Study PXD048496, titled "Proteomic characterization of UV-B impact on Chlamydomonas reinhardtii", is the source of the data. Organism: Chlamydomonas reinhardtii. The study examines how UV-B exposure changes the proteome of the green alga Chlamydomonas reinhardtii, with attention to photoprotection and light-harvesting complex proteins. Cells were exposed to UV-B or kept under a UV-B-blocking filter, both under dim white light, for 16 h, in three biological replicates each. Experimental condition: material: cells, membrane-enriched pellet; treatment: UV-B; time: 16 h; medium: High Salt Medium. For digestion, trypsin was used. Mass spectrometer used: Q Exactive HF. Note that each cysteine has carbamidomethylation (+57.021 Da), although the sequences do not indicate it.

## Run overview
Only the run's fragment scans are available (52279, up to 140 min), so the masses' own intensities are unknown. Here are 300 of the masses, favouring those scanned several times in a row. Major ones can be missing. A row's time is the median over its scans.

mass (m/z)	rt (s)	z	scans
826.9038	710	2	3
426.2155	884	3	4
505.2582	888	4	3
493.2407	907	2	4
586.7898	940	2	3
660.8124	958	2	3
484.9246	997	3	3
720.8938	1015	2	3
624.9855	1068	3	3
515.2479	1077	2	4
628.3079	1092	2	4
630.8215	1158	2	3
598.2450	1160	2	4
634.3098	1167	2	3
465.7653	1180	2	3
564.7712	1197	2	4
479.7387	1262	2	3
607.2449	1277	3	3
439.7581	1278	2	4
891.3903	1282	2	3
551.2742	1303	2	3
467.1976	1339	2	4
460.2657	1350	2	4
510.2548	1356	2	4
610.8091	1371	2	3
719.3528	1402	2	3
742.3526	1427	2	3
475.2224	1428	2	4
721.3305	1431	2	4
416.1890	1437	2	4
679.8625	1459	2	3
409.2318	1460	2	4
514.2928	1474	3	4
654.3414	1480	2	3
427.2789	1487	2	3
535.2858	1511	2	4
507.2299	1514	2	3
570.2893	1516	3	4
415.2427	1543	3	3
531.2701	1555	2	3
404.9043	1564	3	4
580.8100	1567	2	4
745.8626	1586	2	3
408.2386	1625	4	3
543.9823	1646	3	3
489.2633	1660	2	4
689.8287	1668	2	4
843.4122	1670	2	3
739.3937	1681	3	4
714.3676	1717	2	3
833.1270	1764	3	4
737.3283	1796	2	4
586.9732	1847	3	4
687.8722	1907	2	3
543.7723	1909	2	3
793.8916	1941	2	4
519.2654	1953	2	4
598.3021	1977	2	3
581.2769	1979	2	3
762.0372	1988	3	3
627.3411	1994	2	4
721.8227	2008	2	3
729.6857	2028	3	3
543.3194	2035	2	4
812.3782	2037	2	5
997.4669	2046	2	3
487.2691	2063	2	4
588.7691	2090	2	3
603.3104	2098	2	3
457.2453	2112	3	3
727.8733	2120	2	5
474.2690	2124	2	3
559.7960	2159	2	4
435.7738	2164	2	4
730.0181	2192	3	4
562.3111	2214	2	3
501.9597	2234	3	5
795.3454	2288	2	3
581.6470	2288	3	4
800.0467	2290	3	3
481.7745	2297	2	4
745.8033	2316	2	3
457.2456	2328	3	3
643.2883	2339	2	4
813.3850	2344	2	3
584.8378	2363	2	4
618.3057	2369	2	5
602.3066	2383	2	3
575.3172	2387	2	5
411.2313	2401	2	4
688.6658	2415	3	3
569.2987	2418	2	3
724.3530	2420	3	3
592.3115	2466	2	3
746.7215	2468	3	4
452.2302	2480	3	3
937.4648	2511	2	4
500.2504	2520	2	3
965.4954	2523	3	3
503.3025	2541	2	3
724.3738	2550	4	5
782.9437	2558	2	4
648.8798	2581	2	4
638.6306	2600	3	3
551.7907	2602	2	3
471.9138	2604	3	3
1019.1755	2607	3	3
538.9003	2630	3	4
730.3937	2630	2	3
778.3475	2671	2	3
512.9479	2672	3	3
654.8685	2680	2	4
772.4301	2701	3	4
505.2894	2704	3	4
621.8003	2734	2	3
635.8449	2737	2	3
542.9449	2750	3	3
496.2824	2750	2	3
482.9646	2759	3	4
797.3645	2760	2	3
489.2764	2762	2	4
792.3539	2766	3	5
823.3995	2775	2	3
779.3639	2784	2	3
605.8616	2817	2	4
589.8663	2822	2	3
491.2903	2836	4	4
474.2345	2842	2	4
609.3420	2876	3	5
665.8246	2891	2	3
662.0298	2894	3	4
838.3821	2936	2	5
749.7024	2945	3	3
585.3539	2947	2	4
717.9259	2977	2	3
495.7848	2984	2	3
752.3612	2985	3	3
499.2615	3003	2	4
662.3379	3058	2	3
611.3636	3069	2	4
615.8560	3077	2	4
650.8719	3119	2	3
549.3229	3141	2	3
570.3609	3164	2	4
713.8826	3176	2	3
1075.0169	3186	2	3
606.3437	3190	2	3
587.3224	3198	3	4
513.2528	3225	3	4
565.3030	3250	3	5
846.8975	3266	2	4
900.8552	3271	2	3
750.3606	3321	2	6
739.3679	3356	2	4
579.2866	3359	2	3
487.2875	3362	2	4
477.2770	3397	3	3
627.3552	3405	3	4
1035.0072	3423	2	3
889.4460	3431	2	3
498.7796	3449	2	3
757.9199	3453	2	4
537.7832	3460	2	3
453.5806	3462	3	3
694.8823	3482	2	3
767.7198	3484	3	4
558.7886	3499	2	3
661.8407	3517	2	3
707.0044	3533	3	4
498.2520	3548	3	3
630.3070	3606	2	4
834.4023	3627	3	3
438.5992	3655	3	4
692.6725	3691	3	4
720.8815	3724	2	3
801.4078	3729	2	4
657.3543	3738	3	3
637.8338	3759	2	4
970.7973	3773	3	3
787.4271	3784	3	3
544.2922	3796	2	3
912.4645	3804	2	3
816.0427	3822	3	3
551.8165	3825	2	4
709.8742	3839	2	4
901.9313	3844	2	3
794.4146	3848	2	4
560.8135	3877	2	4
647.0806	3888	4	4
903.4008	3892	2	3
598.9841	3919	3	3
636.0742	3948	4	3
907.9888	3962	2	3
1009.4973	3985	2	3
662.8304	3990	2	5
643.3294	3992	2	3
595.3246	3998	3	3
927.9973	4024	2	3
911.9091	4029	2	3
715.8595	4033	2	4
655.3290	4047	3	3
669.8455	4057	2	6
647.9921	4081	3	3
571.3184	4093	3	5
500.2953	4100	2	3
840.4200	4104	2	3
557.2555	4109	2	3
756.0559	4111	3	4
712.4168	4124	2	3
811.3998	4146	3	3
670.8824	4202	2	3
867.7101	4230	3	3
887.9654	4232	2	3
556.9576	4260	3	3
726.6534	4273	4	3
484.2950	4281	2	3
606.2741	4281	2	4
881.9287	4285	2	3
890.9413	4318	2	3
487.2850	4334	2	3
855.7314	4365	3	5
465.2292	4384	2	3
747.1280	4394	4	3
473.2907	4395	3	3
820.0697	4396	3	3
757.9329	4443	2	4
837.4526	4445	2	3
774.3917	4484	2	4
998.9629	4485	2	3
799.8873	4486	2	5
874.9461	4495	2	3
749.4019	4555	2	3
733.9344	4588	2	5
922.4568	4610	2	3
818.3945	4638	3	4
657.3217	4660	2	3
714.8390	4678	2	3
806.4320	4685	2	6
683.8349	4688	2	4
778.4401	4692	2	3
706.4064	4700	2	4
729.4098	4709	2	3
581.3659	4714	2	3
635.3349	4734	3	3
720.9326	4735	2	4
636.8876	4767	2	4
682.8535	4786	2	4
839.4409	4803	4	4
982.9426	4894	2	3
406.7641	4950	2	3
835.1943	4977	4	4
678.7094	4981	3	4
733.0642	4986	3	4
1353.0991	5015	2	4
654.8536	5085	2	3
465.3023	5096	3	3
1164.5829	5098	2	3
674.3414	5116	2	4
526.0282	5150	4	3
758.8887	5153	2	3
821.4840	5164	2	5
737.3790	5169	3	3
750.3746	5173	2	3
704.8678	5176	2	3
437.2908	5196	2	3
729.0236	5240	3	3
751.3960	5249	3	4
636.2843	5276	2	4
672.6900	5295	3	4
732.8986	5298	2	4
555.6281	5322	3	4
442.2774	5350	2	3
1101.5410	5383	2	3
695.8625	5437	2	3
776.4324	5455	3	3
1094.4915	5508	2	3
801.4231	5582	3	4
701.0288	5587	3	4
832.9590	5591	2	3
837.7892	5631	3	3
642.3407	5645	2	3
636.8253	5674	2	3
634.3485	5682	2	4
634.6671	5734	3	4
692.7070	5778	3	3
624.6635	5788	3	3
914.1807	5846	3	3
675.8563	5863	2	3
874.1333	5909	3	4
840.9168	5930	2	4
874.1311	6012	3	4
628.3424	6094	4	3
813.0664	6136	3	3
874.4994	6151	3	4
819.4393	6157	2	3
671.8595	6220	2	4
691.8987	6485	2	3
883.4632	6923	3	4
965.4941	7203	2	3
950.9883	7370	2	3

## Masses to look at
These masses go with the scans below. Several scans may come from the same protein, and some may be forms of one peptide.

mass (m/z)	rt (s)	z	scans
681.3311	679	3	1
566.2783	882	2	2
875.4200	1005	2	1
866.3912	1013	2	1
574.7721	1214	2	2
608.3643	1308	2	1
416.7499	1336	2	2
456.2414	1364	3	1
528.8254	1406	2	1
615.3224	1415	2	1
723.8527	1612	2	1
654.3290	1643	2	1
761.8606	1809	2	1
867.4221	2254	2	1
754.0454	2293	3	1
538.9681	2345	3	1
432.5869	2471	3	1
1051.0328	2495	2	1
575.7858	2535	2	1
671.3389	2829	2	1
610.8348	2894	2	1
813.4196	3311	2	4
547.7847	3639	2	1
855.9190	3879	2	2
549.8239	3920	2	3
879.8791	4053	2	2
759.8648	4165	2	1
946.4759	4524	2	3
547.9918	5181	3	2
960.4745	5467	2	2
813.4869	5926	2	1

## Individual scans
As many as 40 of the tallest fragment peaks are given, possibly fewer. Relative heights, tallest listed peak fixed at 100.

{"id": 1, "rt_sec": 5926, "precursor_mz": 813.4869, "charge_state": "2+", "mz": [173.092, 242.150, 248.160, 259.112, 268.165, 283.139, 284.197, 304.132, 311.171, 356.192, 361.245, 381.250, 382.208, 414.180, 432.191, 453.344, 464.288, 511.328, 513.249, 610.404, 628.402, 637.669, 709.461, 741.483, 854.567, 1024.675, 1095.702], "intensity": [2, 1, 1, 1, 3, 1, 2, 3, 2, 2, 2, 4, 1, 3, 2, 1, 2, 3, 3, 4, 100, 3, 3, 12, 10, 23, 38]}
Possible sequences:
  TAMAGVAGILIPGLLTK (0.99)
Source protein: Chlorophyll a-b binding protein, chloroplastic (LhcI-4, Q75VY7)
Peaks accounted for: 173.092 is b2 | 242.150 is int. AGI | 248.160 is y2 | 268.165 is int. IPG | 284.197 is int. GIL | 304.132 is b3 | 361.245 is y3 | 381.250 is int. LIPG | 414.180 is b5-H2O | 432.191 is b5 | 513.249 is b6-H2O | 628.402 is y6 | 741.483 is y7 | 854.567 is y8 | 1024.675 is y10

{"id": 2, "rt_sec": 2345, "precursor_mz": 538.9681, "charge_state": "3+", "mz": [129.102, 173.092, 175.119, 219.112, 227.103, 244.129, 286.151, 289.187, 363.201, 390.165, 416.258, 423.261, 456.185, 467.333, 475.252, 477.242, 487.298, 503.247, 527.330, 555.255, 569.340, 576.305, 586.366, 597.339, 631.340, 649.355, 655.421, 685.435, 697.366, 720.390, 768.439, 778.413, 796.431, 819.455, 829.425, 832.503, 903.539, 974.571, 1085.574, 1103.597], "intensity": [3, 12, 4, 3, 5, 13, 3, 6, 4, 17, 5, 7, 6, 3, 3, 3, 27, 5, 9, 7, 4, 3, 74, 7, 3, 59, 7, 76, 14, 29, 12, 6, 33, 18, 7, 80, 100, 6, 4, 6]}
Possible sequences: no confident match

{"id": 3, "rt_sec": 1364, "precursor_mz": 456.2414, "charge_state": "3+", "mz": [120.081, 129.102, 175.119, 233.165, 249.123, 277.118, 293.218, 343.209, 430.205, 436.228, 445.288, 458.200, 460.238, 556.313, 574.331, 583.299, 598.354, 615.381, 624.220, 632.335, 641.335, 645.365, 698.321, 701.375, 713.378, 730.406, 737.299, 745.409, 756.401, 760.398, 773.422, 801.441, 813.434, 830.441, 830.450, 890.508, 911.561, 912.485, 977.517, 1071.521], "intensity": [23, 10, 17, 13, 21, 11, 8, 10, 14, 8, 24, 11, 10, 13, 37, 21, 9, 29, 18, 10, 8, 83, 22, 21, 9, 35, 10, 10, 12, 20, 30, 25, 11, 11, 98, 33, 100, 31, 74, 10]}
Possible sequences:
  IFEFGQAEAAKR (0.99)
Source protein: Phosphoribosylaminoimidazole-succinocarboxamide synthase, chloroplastic (CHLRE_03g202113v5, A8JBQ5)
Peaks accounted for: 120.081 is Imm-F | 175.119 is y1 | 233.165 is a2 | 249.123 is int. FE-CO | 277.118 is int. FE | 445.288 is y4 | 574.331 is y5 | 645.365 is y6 | 756.401 is y7-NH3 | 773.422 is y7 | 830.450 is y8 | 977.517 is y9

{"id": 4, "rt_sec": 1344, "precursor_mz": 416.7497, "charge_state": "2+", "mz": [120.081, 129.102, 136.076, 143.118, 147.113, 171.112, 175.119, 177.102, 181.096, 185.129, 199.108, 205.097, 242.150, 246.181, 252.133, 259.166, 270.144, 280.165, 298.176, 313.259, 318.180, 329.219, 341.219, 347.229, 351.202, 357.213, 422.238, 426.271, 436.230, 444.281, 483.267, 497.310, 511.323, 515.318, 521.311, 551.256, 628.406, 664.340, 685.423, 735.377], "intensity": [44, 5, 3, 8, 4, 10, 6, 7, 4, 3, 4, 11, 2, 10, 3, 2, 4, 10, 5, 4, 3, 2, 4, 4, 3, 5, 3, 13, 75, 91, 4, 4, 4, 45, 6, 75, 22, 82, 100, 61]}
Possible sequences:
  FGLAPTVK (0.99)
Source protein: Photosystem I reaction center subunit psaK, chloroplastic (PSAK, P14225)
Peaks accounted for: 120.081 is Imm-F | 129.102 is y1-H2O | 143.118 is int. GL-CO | 147.113 is y1 | 171.112 is int. GL | 177.102 is a2 | 181.096 is int. PT-H2O | 185.129 is int. LA | 199.108 is int. PT | 205.097 is b2 | 242.150 is int. GLA | 246.181 is y2 | 252.133 is int. APT-H2O | 270.144 is int. APT | 280.165 is int. PTV-H2O | 298.176 is int. PTV | 318.180 is b3 | 329.219 is y3-H2O | 347.229 is y3 | 426.271 is y4-H2O | 444.281 is y4 | 497.310 is y5-H2O | 515.318 is y5 | 628.406 is y6 | 685.423 is y7

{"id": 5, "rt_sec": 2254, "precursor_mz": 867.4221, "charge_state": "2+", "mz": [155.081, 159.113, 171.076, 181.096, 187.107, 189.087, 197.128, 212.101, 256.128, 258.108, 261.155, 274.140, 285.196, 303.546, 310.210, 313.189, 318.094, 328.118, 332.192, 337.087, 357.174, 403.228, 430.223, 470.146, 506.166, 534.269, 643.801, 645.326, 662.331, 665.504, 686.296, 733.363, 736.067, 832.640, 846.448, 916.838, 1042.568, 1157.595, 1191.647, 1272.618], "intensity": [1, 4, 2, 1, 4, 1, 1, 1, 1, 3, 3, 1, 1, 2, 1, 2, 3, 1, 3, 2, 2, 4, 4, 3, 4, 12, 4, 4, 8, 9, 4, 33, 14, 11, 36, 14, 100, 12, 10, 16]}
Possible sequences:
  SVSTSDDPVLAQMAAGGK (0.99)
Source protein: Eukaryotic translation initiation factor 3 subunit 7 (CHLRE_05g242300v5, A0A2K3DSI2)
Peaks accounted for: 159.113 is a2 | 171.076 is int. ST-H2O | 187.107 is b2 | 189.087 is int. ST | 197.128 is int. PV | 256.128 is b3-H2O | 261.155 is y3 | 274.140 is b3 | 310.210 is int. PVL | 318.094 is int. SDD | 332.192 is y4 | 357.174 is b4-H2O | 403.228 is y5 | 534.269 is y6 | 662.331 is y7 | 733.363 is y8 | 846.448 is y9 | 1042.568 is y11 | 1157.595 is y12 | 1272.618 is y13

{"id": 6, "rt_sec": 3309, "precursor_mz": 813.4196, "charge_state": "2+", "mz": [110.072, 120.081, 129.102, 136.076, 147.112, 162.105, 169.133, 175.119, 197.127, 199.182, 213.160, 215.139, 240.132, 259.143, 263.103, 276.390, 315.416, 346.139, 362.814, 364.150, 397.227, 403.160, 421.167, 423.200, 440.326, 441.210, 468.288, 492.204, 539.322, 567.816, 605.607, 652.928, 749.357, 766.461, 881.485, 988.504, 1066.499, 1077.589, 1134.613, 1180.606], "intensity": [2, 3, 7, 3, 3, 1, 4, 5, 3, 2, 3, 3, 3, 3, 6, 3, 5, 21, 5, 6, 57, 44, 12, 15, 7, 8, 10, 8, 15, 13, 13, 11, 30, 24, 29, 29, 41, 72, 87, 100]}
Possible sequences:
  [+27.9949]-YATGAGPVDNLAAHLK (0.90)
Source protein: Chlorophyll a-b binding protein, chloroplastic (LhcI-4, Q75VY7)
Peaks accounted for: 110.072 is Imm-H | 129.102 is y1-H2O | 136.076 is Imm-Y | 147.112 is y1 | 169.133 is int. PV-CO | 197.127 is int. PV | 263.103 is b2 | 346.139 is b3-H2O | 364.150 is b3 | 403.160 is b4-H2O | 421.167 is b4 | 468.288 is y4 | 492.204 is b5 | 539.322 is y5 | 567.816 is y11^2+ | 766.461 is y7 | 881.485 is y8 | 1077.589 is y10 | 1134.613 is y11

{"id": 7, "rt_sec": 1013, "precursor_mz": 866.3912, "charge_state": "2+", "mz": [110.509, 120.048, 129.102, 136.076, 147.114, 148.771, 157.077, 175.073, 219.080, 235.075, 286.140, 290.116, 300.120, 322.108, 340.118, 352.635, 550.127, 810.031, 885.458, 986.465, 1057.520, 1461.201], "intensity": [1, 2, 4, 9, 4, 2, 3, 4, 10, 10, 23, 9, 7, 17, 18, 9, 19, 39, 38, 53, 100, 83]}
Possible sequences:
  LGDLDAKGDTAYTAM[+15.9949]SS (0.90)
Source protein: Uncharacterized protein (CHLRE_17g721450v5, A0A2K3CQA5)
Peaks accounted for: 136.076 is Imm-Y | 175.073 is y2-H2O | 219.080 is int. AM[+15.9949] | 235.075 is int. M[+15.9949]S | 286.140 is b3 | 322.108 is y3-H2O | 340.118 is y3 | 986.465 is b10 | 1057.520 is b11

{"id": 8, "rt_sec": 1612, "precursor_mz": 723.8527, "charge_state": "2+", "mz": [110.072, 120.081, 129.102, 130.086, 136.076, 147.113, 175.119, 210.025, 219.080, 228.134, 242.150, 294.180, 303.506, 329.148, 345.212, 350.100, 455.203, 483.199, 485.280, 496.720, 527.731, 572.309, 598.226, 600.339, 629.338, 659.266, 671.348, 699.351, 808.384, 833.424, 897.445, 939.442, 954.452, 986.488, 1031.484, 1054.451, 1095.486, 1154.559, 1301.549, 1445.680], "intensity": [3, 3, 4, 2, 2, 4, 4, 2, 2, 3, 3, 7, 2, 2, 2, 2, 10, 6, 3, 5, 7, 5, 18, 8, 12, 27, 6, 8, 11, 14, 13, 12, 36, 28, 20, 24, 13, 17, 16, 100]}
Possible sequences:
  [-17.0265]-QSFHDKVNDVFK (0.99)
Source protein: Putative NADH:ubiquinone oxidoreductase 17.8 kDa subunit (CHLRE_12g555150v5, Q6V505)
Peaks accounted for: 110.072 is Imm-H | 120.081 is Imm-F | 129.102 is y1-H2O | 130.086 is y1-NH3 | 147.113 is y1 | 294.180 is y2 | 455.203 is a4 | 483.199 is b4 | 527.731 is b9^2+ | 598.226 is b5 | 939.442 is b8 | 1054.451 is b9

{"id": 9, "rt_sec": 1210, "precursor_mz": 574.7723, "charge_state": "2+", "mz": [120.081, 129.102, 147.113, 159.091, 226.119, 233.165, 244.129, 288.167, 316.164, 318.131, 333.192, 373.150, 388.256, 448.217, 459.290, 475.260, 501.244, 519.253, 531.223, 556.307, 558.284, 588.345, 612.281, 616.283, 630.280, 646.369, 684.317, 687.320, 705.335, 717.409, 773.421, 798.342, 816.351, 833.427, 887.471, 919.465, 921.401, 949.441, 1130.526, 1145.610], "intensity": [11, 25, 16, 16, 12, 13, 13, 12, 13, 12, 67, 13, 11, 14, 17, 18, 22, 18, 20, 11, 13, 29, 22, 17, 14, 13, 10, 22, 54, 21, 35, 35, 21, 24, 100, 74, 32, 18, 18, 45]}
Possible sequences:
  EADKWADWK (0.99)
Source protein: Chlorophyll a-b binding protein, chloroplastic (LhcI-4, Q75VY7)
Peaks accounted for: 129.102 is y1-H2O | 147.113 is y1 | 159.091 is Imm-W | 316.164 is y2-NH3 | 333.192 is y2 | 373.150 is int. WAD | 448.217 is y3 | 501.244 is y4-H2O | 519.253 is y4 | 612.281 is b5-H2O | 630.280 is b5 | 687.320 is y5-H2O | 705.335 is y5 | 798.342 is b7-H2O | 816.351 is b7 | 833.427 is y6

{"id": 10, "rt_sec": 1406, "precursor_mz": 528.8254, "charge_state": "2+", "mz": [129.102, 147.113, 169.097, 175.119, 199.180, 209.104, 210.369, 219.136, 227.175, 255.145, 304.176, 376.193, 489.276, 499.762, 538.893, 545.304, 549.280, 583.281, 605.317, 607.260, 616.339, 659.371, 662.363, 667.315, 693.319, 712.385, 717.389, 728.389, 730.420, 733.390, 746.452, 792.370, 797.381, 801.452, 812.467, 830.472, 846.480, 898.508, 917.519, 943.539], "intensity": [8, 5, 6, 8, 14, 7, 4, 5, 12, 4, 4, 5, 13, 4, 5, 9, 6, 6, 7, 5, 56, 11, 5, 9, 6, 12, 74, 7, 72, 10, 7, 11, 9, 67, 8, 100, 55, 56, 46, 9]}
Possible sequences:
  LLLTATTAPR (0.99)
Source protein: Eukaryotic translation initiation factor 2A (CHLRE_08g375900v5, A0A2K3DHP9)
Peaks accounted for: 175.119 is y1 | 199.180 is a2 | 227.175 is b2 | 255.145 is y2-NH3 | 545.304 is y5 | 616.339 is y6 | 717.389 is y7 | 812.467 is y8-H2O | 830.472 is y8

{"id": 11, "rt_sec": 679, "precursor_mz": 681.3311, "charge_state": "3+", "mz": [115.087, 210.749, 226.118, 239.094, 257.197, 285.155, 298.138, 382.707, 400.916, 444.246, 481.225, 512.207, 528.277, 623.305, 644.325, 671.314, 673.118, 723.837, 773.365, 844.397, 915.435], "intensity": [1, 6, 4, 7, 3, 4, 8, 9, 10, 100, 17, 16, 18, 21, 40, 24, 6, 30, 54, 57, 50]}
Possible sequences:
  DKAAAATAAGGGGGAAAEAEPEAK (0.90)
Source protein: THUMP domain-containing protein (CHLRE_14g629550v5, A0A2K3CYK3)
Peaks accounted for: 226.118 is b2-H2O | 285.155 is int. AAAA | 298.138 is b3-NH3 | 444.246 is y4 | 528.277 is b6 | 644.325 is y6 | 773.365 is y7 | 844.397 is y8 | 915.435 is y9

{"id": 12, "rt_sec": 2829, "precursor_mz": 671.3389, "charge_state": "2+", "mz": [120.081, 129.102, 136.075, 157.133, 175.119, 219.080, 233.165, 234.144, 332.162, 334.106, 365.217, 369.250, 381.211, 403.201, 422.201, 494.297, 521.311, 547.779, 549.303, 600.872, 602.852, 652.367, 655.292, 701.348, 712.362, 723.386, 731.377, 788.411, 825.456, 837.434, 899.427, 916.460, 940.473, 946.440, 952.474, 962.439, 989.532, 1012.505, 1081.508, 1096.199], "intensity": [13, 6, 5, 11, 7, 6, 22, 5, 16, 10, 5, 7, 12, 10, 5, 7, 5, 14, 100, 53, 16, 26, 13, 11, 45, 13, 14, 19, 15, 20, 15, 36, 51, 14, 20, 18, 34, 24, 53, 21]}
Possible sequences:
  LFEDNAGTLFSK (0.99)
Source protein: Uncharacterized protein (CHLRE_16g657550v5, A0A2K3CTA4)
Peaks accounted for: 120.081 is Imm-F | 129.102 is y1-H2O | 233.165 is a2 | 234.144 is y2 | 381.211 is y3 | 494.297 is y4 | 652.367 is y6 | 723.386 is y7 | 837.434 is y8 | 952.474 is y9 | 1081.508 is y10
Looks chimeric with: AIM[+15.9949]ADLYPSFAK [z=2] - 332.162 is b3 | 365.217 is y3 | 403.201 is b4 | 549.303 is y5 | 712.362 is y6 | 940.473 is y8

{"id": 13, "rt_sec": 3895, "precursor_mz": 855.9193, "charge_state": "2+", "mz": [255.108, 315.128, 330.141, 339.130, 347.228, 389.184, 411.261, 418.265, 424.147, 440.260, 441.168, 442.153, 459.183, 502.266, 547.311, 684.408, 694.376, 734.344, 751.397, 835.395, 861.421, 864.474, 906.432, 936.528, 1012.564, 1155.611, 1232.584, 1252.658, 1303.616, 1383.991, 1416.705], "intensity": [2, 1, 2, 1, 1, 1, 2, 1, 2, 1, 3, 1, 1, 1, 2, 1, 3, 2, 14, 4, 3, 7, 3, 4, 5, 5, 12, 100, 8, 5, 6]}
Possible sequences:
  GSQGEPGSFLGFEASLK (0.99)
Source protein: Chlorophyll a-b binding protein, chloroplastic (LhcI-4, Q75VY7)
Peaks accounted for: 255.108 is b3-H2O | 315.128 is int. QGE | 330.141 is b4 | 347.228 is y3 | 389.184 is int. PGSF | 418.265 is y4 | 441.168 is b5-H2O | 442.153 is b5-NH3 | 459.183 is b5 | 502.266 is int. PGSFL | 547.311 is y5 | 694.376 is y6 | 751.397 is y7 | 864.474 is y8 | 1155.611 is y11 | 1252.658 is y12

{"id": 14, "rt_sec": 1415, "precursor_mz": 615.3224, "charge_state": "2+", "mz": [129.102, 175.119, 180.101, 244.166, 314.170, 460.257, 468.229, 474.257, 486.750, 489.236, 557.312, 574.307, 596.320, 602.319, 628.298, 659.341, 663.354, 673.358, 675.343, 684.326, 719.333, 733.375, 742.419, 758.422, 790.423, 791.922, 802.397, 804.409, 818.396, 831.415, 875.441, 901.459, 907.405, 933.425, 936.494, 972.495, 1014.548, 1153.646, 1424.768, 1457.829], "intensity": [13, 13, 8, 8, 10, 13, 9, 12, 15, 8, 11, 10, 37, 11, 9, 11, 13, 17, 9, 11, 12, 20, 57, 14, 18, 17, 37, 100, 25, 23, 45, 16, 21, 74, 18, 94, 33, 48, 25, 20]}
Possible sequences:
  SVAPAAMQELGR (0.90)
Source protein: Uncharacterized protein (CHLRE_10g419050v5, A0A2K3D909)
Peaks accounted for: 175.119 is y1 | 486.750 is y9^2+ | 602.319 is y5 | 733.375 is y6 | 804.409 is y7 | 875.441 is y8 | 972.495 is y9

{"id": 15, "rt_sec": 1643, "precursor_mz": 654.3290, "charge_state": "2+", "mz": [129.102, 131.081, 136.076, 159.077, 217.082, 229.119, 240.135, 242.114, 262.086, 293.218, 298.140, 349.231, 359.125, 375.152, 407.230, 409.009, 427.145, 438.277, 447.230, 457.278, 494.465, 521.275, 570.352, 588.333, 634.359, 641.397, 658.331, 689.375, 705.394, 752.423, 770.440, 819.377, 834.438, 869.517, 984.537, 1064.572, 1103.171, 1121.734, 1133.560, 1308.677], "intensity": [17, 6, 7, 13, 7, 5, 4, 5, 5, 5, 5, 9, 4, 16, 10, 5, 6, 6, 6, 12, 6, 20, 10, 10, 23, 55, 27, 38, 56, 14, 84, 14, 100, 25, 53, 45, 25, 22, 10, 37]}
Possible sequences:
  SATDVEALNM[+15.9949]LK (0.99)
Source protein: NADH dehydrogenase subunit 4L (CHLRE_09g402552v5, Q84K56)
Peaks accounted for: 129.102 is y1-H2O | 131.081 is a2 | 159.077 is b2 | 242.114 is b3-H2O | 375.152 is b4 | 407.230 is y3 | 457.278 is y4-CH4SO | 521.275 is y4 | 634.359 is y5 | 641.397 is y6-CH4SO | 705.394 is y6 | 770.440 is y7-CH4SO | 834.438 is y7 | 984.537 is y9-CH4SO

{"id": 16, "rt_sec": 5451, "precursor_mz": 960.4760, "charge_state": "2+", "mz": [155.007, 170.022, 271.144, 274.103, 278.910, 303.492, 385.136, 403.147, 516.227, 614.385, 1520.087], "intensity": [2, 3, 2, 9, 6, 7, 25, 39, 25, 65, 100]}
Possible sequences:
  [+27.9949]-GTSELGYPGGPFDPLGLSK (0.40)
  other (0.60)
Source protein: Chlorophyll a-b binding protein, chloroplastic (LhcI-4, Q75VY7), if the peptide is right
Peaks accounted for: 274.103 is b3 | 385.136 is b4-H2O | 403.147 is b4 | 516.227 is b5 | 614.385 is y6

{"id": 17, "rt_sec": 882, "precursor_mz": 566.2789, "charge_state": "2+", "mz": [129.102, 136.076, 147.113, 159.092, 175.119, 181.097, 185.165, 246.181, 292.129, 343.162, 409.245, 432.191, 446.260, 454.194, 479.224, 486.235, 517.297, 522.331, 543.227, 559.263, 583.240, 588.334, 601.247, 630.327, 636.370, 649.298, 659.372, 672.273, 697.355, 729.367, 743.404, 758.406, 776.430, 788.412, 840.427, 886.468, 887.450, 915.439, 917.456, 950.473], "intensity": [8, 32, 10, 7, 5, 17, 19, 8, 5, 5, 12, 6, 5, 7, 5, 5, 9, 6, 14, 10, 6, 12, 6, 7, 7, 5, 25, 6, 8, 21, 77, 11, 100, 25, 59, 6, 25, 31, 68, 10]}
Possible sequences:
  YQGM[+15.9949]NLYVK (0.99)
Source protein: Polyadenylate-binding protein (CHLRE_01g039300v5, A0A2K3E7A5)
Peaks accounted for: 129.102 is y1-H2O | 136.076 is Imm-Y | 147.113 is y1 | 246.181 is y2 | 292.129 is b2 | 409.245 is y3 | 432.191 is b4-CH4SO | 522.331 is y4 | 636.370 is y5 | 776.430 is y7-CH4SO | 840.427 is y7

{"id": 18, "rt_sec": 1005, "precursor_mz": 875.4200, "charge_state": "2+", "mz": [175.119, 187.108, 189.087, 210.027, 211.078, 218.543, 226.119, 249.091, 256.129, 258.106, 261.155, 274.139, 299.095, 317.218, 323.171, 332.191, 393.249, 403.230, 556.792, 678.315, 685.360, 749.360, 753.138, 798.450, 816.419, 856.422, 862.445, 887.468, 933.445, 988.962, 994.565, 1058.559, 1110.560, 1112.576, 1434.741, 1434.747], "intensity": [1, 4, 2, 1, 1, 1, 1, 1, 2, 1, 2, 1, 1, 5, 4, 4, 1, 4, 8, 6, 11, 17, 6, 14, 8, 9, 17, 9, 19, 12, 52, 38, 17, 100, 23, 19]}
Compared with scan 5, the neutral mass is about 16.00 Da heavier. Shared peaks include that scan's b2, b3, y3, y4 and y5. Shifted by that mass: scan 5's y7 to 678.315, y8 to 749.360, y9 to 862.445, y11 to 1058.559.
Possible sequences:
  SVSTSDDPVLAQM[+15.9949]AAGGK (0.99)
Source protein: Eukaryotic translation initiation factor 3 subunit 7 (CHLRE_05g242300v5, A0A2K3DSI2)
Peaks accounted for: 187.108 is b2 | 256.129 is b3-H2O | 261.155 is y3 | 274.139 is b3 | 332.191 is y4 | 403.230 is y5 | 678.315 is y7 | 685.360 is y8-CH4SO | 749.360 is y8 | 798.450 is y9-CH4SO | 862.445 is y9 | 994.565 is y11-CH4SO | 1058.559 is y11

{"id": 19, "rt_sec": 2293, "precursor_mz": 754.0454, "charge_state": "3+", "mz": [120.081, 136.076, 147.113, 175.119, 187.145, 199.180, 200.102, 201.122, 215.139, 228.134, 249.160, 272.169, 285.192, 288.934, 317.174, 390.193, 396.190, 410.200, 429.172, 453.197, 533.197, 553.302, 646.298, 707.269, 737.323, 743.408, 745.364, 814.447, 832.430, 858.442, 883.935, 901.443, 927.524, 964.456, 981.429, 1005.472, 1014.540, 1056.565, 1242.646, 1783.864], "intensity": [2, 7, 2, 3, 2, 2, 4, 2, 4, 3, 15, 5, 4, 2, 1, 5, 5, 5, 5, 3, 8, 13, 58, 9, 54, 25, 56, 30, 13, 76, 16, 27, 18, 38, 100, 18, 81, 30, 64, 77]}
Possible sequences:
  YIVTPSGEGNWELASANAKPR (0.90)
Source protein: Uncharacterized protein (CHLRE_16g657550v5, A0A2K3CTA4)
Peaks accounted for: 136.076 is Imm-Y | 175.119 is y1 | 249.160 is a2 | 272.169 is y2 | 743.408 is y7 | 814.447 is y8 | 883.935 is y17-NH3^2+ | 927.524 is y9 | 1056.565 is y10 | 1242.646 is y11 | 1783.864 is y17

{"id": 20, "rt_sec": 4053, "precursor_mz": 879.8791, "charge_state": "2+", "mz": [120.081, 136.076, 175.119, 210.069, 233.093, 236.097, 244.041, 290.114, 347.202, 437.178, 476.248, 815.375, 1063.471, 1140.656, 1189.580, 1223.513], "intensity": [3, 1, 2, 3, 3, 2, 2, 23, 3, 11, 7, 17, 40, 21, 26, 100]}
Possible sequences:
  [+27.9949]-GFGFVCFTSHDEATR (0.85)
  other (0.15)
Source protein: Polyadenylate-binding protein (CHLRE_01g039300v5, A0A2K3E7A5)
Peaks accounted for: 120.081 is Imm-F | 175.119 is y1 | 233.093 is b2 | 290.114 is b3 | 347.202 is y3 | 437.178 is b4 | 476.248 is y4 | 815.375 is y7 | 1063.471 is y9 | 1223.513 is y10

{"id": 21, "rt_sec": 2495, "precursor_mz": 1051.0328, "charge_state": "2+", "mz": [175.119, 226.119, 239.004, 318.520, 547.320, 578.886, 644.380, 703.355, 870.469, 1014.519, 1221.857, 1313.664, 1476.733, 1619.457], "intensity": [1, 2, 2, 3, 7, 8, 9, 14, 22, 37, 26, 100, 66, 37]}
Possible sequences:
  GTPAGAGLYGLEGSPEPTATVR (0.90)
Source protein: Eukaryotic translation initiation factor 2A (CHLRE_08g375900v5, A0A2K3DHP9)
Peaks accounted for: 175.119 is y1 | 226.119 is int. PAG | 547.320 is y5 | 644.380 is y6 | 870.469 is y8 | 1014.519 is y10 | 1313.664 is y13 | 1476.733 is y14

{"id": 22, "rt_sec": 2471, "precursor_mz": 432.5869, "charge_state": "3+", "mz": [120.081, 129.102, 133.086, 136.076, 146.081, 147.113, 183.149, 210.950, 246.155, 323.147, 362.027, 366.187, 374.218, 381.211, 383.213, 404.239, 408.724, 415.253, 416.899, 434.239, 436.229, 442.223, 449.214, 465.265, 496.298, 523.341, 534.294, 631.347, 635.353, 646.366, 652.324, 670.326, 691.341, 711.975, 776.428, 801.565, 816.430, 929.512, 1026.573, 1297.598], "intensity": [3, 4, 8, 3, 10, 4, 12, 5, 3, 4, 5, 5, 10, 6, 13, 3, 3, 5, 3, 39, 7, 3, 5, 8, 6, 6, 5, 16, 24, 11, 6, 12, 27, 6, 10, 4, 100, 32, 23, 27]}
Possible sequences:
  VGLPIGQHISFK (0.99)
Source protein: NADH-cytochrome b5 reductase (CHLRE_03g145547v5, A0A2K3DVA5)
Peaks accounted for: 120.081 is Imm-F | 129.102 is a2 | 147.113 is y1 | 323.147 is int. GQH | 381.211 is y3 | 408.724 is y7^2+ | 436.229 is int. IGQH | 465.265 is y8^2+ | 631.347 is y5 | 646.366 is int. PIGQHI | 816.430 is y7 | 929.512 is y8 | 1026.573 is y9

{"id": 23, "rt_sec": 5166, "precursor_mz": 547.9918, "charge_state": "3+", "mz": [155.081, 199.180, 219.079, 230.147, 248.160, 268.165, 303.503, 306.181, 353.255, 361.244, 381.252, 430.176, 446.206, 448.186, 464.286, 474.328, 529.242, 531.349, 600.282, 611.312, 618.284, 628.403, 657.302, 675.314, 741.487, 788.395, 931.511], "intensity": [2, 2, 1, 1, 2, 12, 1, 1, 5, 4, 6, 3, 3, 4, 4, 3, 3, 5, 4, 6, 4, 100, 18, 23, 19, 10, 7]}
Against scan 1, this peptide measures about 15.99 Da heavier. The peaks in common include that scan's y2, y3, y6 and y7. Shifted by that mass: scan 1's b5 to 448.186.
Possible sequences:
  TAM[+15.9949]AGVAGILIPGLLTK (0.99)
Source protein: Chlorophyll a-b binding protein, chloroplastic (LhcI-4, Q75VY7)
Peaks accounted for: 155.081 is b2-H2O | 219.079 is int. AM[+15.9949] | 230.147 is y2-H2O | 248.160 is y2 | 268.165 is int. IPG | 361.244 is y3 | 381.252 is int. LIPG | 430.176 is b5-H2O | 448.186 is b5 | 474.328 is y4 | 529.242 is b6-H2O | 531.349 is y5 | 600.282 is b7-H2O | 611.312 is b8-CH4SO | 618.284 is b7 | 628.403 is y6 | 657.302 is b8-H2O | 675.314 is b8 | 741.487 is y7 | 788.395 is b9

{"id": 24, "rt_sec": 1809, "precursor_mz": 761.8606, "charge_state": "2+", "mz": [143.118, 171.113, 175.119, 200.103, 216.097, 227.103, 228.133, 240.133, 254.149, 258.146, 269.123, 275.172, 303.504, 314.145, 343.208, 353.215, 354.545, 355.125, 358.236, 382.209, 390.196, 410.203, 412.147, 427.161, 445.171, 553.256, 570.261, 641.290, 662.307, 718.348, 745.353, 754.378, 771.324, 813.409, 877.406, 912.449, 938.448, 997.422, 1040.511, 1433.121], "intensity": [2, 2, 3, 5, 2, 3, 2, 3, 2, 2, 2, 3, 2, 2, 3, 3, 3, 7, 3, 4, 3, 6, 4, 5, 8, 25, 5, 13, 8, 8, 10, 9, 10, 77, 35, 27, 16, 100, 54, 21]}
Possible sequences:
  AGALNVPEW[+31.9898]YDAGK (0.40)
  other (0.60)
Source protein: Chlorophyll a-b binding protein, chloroplastic (LhcI-4, Q75VY7), if the peptide is right
Peaks accounted for: 200.103 is b3 | 258.146 is y3-NH3 | 275.172 is y3 | 390.196 is y4 | 410.203 is b5-NH3 | 427.161 is int. PEW[+31.9898]-H2O | 445.171 is int. PEW[+31.9898] | 553.256 is y5 | 662.307 is y11^2+ | 771.324 is y6 | 997.422 is y8

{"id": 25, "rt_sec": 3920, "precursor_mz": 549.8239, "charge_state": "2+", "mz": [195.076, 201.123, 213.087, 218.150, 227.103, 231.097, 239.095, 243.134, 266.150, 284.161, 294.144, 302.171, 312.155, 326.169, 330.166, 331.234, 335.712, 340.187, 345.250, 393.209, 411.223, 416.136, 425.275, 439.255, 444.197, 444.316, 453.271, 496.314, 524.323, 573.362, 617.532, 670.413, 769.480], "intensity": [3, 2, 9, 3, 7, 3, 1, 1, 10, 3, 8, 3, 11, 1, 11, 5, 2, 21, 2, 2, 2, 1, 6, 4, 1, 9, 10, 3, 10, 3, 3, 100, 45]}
Possible sequences:
  [+42.0106]-STVVPELLAK (0.99)
Source protein: 60S ribosomal protein L7 (CHLRE_12g537800v5, A0A2K3D598)
Peaks accounted for: 201.123 is y2-NH3 | 213.087 is b2-H2O | 218.150 is y2 | 227.103 is int. PE | 231.097 is b2 | 243.134 is int. EL | 302.171 is a3 | 312.155 is b3-H2O | 326.169 is int. VPE | 330.166 is b3 | 331.234 is y3 | 335.712 is y6^2+ | 340.187 is int. PEL | 411.223 is b4-H2O | 439.255 is int. VPEL | 444.316 is y4 | 453.271 is int. PELL | 573.362 is y5 | 670.413 is y6 | 769.480 is y7

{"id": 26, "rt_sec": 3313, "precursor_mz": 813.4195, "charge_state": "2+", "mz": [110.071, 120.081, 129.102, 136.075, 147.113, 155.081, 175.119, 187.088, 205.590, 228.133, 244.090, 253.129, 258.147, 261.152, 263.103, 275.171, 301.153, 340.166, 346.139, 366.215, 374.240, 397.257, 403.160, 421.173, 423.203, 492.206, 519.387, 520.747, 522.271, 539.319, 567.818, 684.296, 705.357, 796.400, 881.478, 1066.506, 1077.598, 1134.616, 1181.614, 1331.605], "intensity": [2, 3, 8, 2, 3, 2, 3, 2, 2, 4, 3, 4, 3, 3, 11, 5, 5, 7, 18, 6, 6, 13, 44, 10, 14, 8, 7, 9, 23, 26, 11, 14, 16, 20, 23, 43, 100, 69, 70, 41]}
Possible sequences:
  [+27.9949]-YATGAGPVDNLAAHLK (0.40)
  other (0.60)
Source protein: Chlorophyll a-b binding protein, chloroplastic (LhcI-4, Q75VY7), if the peptide is right
Peaks accounted for: 110.071 is Imm-H | 129.102 is y1-H2O | 136.075 is Imm-Y | 147.113 is y1 | 155.081 is int. GP | 228.133 is int. NL | 263.103 is b2 | 301.153 is int. ATGA | 346.139 is b3-H2O | 397.257 is y3 | 403.160 is b4-H2O | 421.173 is b4 | 492.206 is b5 | 567.818 is y11^2+ | 881.478 is y8 | 1077.598 is y10 | 1134.616 is y11

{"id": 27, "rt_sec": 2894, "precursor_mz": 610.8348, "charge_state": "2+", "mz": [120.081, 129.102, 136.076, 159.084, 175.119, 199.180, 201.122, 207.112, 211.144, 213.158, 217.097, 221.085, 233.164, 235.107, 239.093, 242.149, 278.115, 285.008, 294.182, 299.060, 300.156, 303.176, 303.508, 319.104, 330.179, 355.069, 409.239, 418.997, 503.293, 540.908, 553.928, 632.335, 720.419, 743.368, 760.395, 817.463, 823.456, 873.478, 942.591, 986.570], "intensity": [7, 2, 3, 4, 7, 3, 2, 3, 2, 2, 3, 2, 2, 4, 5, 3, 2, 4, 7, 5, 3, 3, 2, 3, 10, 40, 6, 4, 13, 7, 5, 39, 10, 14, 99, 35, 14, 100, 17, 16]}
Possible sequences:
  FSLLQESLQR (0.99)
Source protein: SF-assemblin (Q39618)
Peaks accounted for: 120.081 is Imm-F | 175.119 is y1 | 201.122 is int. SL | 207.112 is a2 | 217.097 is b2-H2O | 235.107 is b2 | 242.149 is int. LQ | 303.176 is y2 | 330.179 is b3-H2O | 503.293 is y4 | 632.335 is y5 | 743.368 is y6-NH3 | 760.395 is y6 | 873.478 is y7 | 986.570 is y8

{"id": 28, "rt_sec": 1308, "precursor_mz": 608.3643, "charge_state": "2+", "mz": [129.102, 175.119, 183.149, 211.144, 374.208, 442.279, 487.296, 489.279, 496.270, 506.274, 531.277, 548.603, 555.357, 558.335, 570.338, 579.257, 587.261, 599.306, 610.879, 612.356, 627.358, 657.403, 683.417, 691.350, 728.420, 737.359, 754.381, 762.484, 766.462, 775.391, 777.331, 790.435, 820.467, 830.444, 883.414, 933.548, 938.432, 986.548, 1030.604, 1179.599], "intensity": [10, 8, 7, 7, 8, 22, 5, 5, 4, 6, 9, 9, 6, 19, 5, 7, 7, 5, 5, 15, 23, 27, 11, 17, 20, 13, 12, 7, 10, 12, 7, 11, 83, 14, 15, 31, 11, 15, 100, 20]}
Possible sequences:
  GKPLYVALAQR (0.99)
Source protein: Polyadenylate-binding protein (CHLRE_01g039300v5, A0A2K3E7A5)
Peaks accounted for: 175.119 is y1 | 183.149 is int. PL-CO | 211.144 is int. PL | 374.208 is int. PLY | 487.296 is y4 | 558.335 is y5 | 657.403 is y6 | 820.467 is y7 | 933.548 is y8 | 1030.604 is y9

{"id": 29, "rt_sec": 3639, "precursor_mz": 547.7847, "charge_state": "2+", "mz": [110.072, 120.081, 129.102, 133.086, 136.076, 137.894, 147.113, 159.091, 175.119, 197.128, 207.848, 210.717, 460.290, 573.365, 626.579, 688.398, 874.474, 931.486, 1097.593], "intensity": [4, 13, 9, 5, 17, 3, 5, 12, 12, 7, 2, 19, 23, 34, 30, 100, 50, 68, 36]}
Possible sequences:
  YGWDLLATR (0.99)
Source protein: Eukaryotic translation initiation factor 3 subunit 7 (CHLRE_05g242300v5, A0A2K3DSI2)
Peaks accounted for: 136.076 is Imm-Y | 159.091 is Imm-W | 175.119 is y1 | 460.290 is y4 | 573.365 is y5 | 688.398 is y6 | 874.474 is y7 | 931.486 is y8

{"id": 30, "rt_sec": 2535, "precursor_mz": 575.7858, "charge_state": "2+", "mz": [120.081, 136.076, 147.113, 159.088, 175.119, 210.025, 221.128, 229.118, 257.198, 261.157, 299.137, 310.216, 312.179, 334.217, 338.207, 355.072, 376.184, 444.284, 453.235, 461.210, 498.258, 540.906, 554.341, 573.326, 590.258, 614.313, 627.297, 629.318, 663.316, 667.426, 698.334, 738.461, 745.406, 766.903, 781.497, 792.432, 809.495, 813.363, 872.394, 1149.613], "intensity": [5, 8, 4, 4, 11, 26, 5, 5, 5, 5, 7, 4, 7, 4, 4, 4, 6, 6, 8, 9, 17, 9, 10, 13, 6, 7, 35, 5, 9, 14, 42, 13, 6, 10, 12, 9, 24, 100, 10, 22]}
Possible sequences:
  [-17.0265]-QLIDAEWHR (0.99)
Source protein: Uncharacterized protein (CHLRE_01g024150v5, A8HQ14)
Peaks accounted for: 175.119 is y1 | 229.118 is int. ID | 310.216 is a3 | 312.179 is y2 | 338.207 is b3 | 453.235 is b4 | 498.258 is y3 | 627.297 is y4 | 698.334 is y5 | 813.363 is y6

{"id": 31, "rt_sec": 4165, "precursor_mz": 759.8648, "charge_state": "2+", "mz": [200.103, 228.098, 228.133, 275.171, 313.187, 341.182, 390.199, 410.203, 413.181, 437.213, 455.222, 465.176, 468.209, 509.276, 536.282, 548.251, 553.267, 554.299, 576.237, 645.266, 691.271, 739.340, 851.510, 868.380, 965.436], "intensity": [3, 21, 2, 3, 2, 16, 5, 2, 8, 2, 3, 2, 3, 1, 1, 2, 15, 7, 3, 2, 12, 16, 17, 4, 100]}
Possible sequences:
  [+27.9949]-AGALNVPEWYDAGK (0.80)
  other (0.20)
Source protein: Chlorophyll a-b binding protein, chloroplastic (LhcI-4, Q75VY7), if the peptide is right
Peaks accounted for: 200.103 is a3 | 228.098 is b3 | 228.133 is int. LN | 275.171 is y3 | 313.187 is a4 | 341.182 is b4 | 390.199 is y4 | 413.181 is int. PEW | 437.213 is b5-H2O | 455.222 is b5 | 465.176 is int. WYD | 536.282 is b6-H2O | 553.267 is y5 | 554.299 is b6 | 691.271 is int. PEWYD | 739.340 is y6 | 868.380 is y7 | 965.436 is y8

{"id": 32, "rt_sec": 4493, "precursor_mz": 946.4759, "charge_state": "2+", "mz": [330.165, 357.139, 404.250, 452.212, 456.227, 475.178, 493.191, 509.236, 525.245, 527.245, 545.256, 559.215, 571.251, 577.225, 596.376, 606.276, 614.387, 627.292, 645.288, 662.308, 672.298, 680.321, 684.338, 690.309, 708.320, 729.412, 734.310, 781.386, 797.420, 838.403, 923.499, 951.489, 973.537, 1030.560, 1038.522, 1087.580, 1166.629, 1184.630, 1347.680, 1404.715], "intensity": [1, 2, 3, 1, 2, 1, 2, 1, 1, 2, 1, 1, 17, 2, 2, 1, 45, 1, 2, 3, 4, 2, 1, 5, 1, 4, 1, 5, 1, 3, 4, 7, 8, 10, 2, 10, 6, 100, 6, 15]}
Possible sequences:
  GTSELGYPGGPFDPLGLSK (0.99)
Source protein: Chlorophyll a-b binding protein, chloroplastic (LhcI-4, Q75VY7)
Peaks accounted for: 330.165 is int. SEL | 357.139 is b4-H2O | 404.250 is y4 | 456.227 is int. PGGPF | 527.245 is b6-H2O | 545.256 is b6 | 571.251 is int. PGGPFD | 596.376 is y6-H2O | 614.387 is y6 | 680.321 is a7 | 690.309 is b7-H2O | 708.320 is b7 | 729.412 is y7 | 973.537 is y9 | 1030.560 is y10 | 1087.580 is y11 | 1166.629 is y12-H2O | 1184.630 is y12 | 1404.715 is y14

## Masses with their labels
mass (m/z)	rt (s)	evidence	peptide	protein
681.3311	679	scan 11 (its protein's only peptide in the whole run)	DKAAAATAAGGGGGAAAEAEPEAK	THUMP domain-containing protein (A0A2K3CYK3) (rests on one peptide)
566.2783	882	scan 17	YQGM[+15.9949]NLYVK	Polyadenylate-binding protein (A0A2K3E7A5)
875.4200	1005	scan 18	SVSTSDDPVLAQM[+15.9949]AAGGK	Eukaryotic translation initiation factor 3 subunit 7 (A0A2K3DSI2)
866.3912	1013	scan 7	LGDLDAKGDTAYTAM[+15.9949]SS	Uncharacterized protein (A0A2K3CQA5)
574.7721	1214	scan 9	EADKWADWK	LhcI-4
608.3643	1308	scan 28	GKPLYVALAQR	Polyadenylate-binding protein (A0A2K3E7A5)
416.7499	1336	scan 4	FGLAPTVK	PSAK
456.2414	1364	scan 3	IFEFGQAEAAKR	Phosphoribosylaminoimidazole-succinocarboxamide synthase, chloroplastic (A8JBQ5)
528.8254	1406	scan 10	LLLTATTAPR	Eukaryotic translation initiation factor 2A (A0A2K3DHP9)
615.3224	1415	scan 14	SVAPAAMQELGR	Uncharacterized protein (A0A2K3D909)
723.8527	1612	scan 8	[-17.0265]-QSFHDKVNDVFK	Putative NADH:ubiquinone oxidoreductase 17.8 kDa subunit (Q6V505)
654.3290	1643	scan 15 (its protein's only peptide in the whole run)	SATDVEALNM[+15.9949]LK	NADH dehydrogenase subunit 4L (Q84K56) (rests on one peptide)
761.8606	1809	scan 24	AGALNVPEW[+31.9898]YDAGK (only a guess)	LhcI-4, if the peptide is right
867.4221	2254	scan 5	SVSTSDDPVLAQMAAGGK	Eukaryotic translation initiation factor 3 subunit 7 (A0A2K3DSI2)
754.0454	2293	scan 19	YIVTPSGEGNWELASANAKPR	Uncharacterized protein (A0A2K3CTA4)
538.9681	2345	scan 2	unlabelled	-
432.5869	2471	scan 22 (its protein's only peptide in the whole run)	VGLPIGQHISFK	NADH-cytochrome b5 reductase (A0A2K3DVA5) (rests on one peptide)
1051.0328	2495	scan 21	GTPAGAGLYGLEGSPEPTATVR	Eukaryotic translation initiation factor 2A (A0A2K3DHP9)
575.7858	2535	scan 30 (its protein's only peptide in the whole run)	[-17.0265]-QLIDAEWHR	Uncharacterized protein (A8HQ14) (rests on one peptide)
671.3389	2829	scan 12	LFEDNAGTLFSK	Uncharacterized protein (A0A2K3CTA4)
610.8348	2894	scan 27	FSLLQESLQR	SF-assemblin (Q39618)
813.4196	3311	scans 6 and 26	[+27.9949]-YATGAGPVDNLAAHLK	LhcI-4
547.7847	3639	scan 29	YGWDLLATR	Eukaryotic translation initiation factor 3 subunit 7 (A0A2K3DSI2)
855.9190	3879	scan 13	GSQGEPGSFLGFEASLK	LhcI-4
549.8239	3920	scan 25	[+42.0106]-STVVPELLAK	60S ribosomal protein L7 (A0A2K3D598)
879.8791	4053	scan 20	[+27.9949]-GFGFVCFTSHDEATR	Polyadenylate-binding protein (A0A2K3E7A5)
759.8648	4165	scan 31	[+27.9949]-AGALNVPEWYDAGK (uncertain)	LhcI-4, if the peptide is right
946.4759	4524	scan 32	GTSELGYPGGPFDPLGLSK	LhcI-4
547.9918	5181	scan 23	TAM[+15.9949]AGVAGILIPGLLTK	LhcI-4
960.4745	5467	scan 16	[+27.9949]-GTSELGYPGGPFDPLGLSK (only a guess)	LhcI-4, if the peptide is right
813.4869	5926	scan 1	TAMAGVAGILIPGLLTK	LhcI-4

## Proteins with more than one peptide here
- Scans 1, 6, 9, 13, 23 and 32: 5 peptides of Chlorophyll a-b binding protein, chloroplastic (LhcI-4, Q75VY7). These scans cover residues 79-95, 145-189 and 211-226 of its 243 residues. Scans 16, 24, 26 and 31 may belong here too.
- Scans 5, 18 and 29: 2 peptides of Eukaryotic translation initiation factor 3 subunit 7 (CHLRE_05g242300v5, A0A2K3DSI2). These scans cover residues 215-232 and 253-261 of its 567 residues.
- Scans 10 and 21: 2 peptides of Eukaryotic translation initiation factor 2A (CHLRE_08g375900v5, A0A2K3DHP9). These scans cover residues 190-211 and 373-382 of its 617 residues.
- Scans 12 and 19: 2 peptides of Uncharacterized protein (CHLRE_16g657550v5, A0A2K3CTA4). These scans cover residues 40-60 and 151-162 of its 588 residues.
- Scans 17, 20 and 28: 3 peptides of Polyadenylate-binding protein (CHLRE_01g039300v5, A0A2K3E7A5). These scans cover residues 303-311, 347-361 and 373-383 of its 657 residues.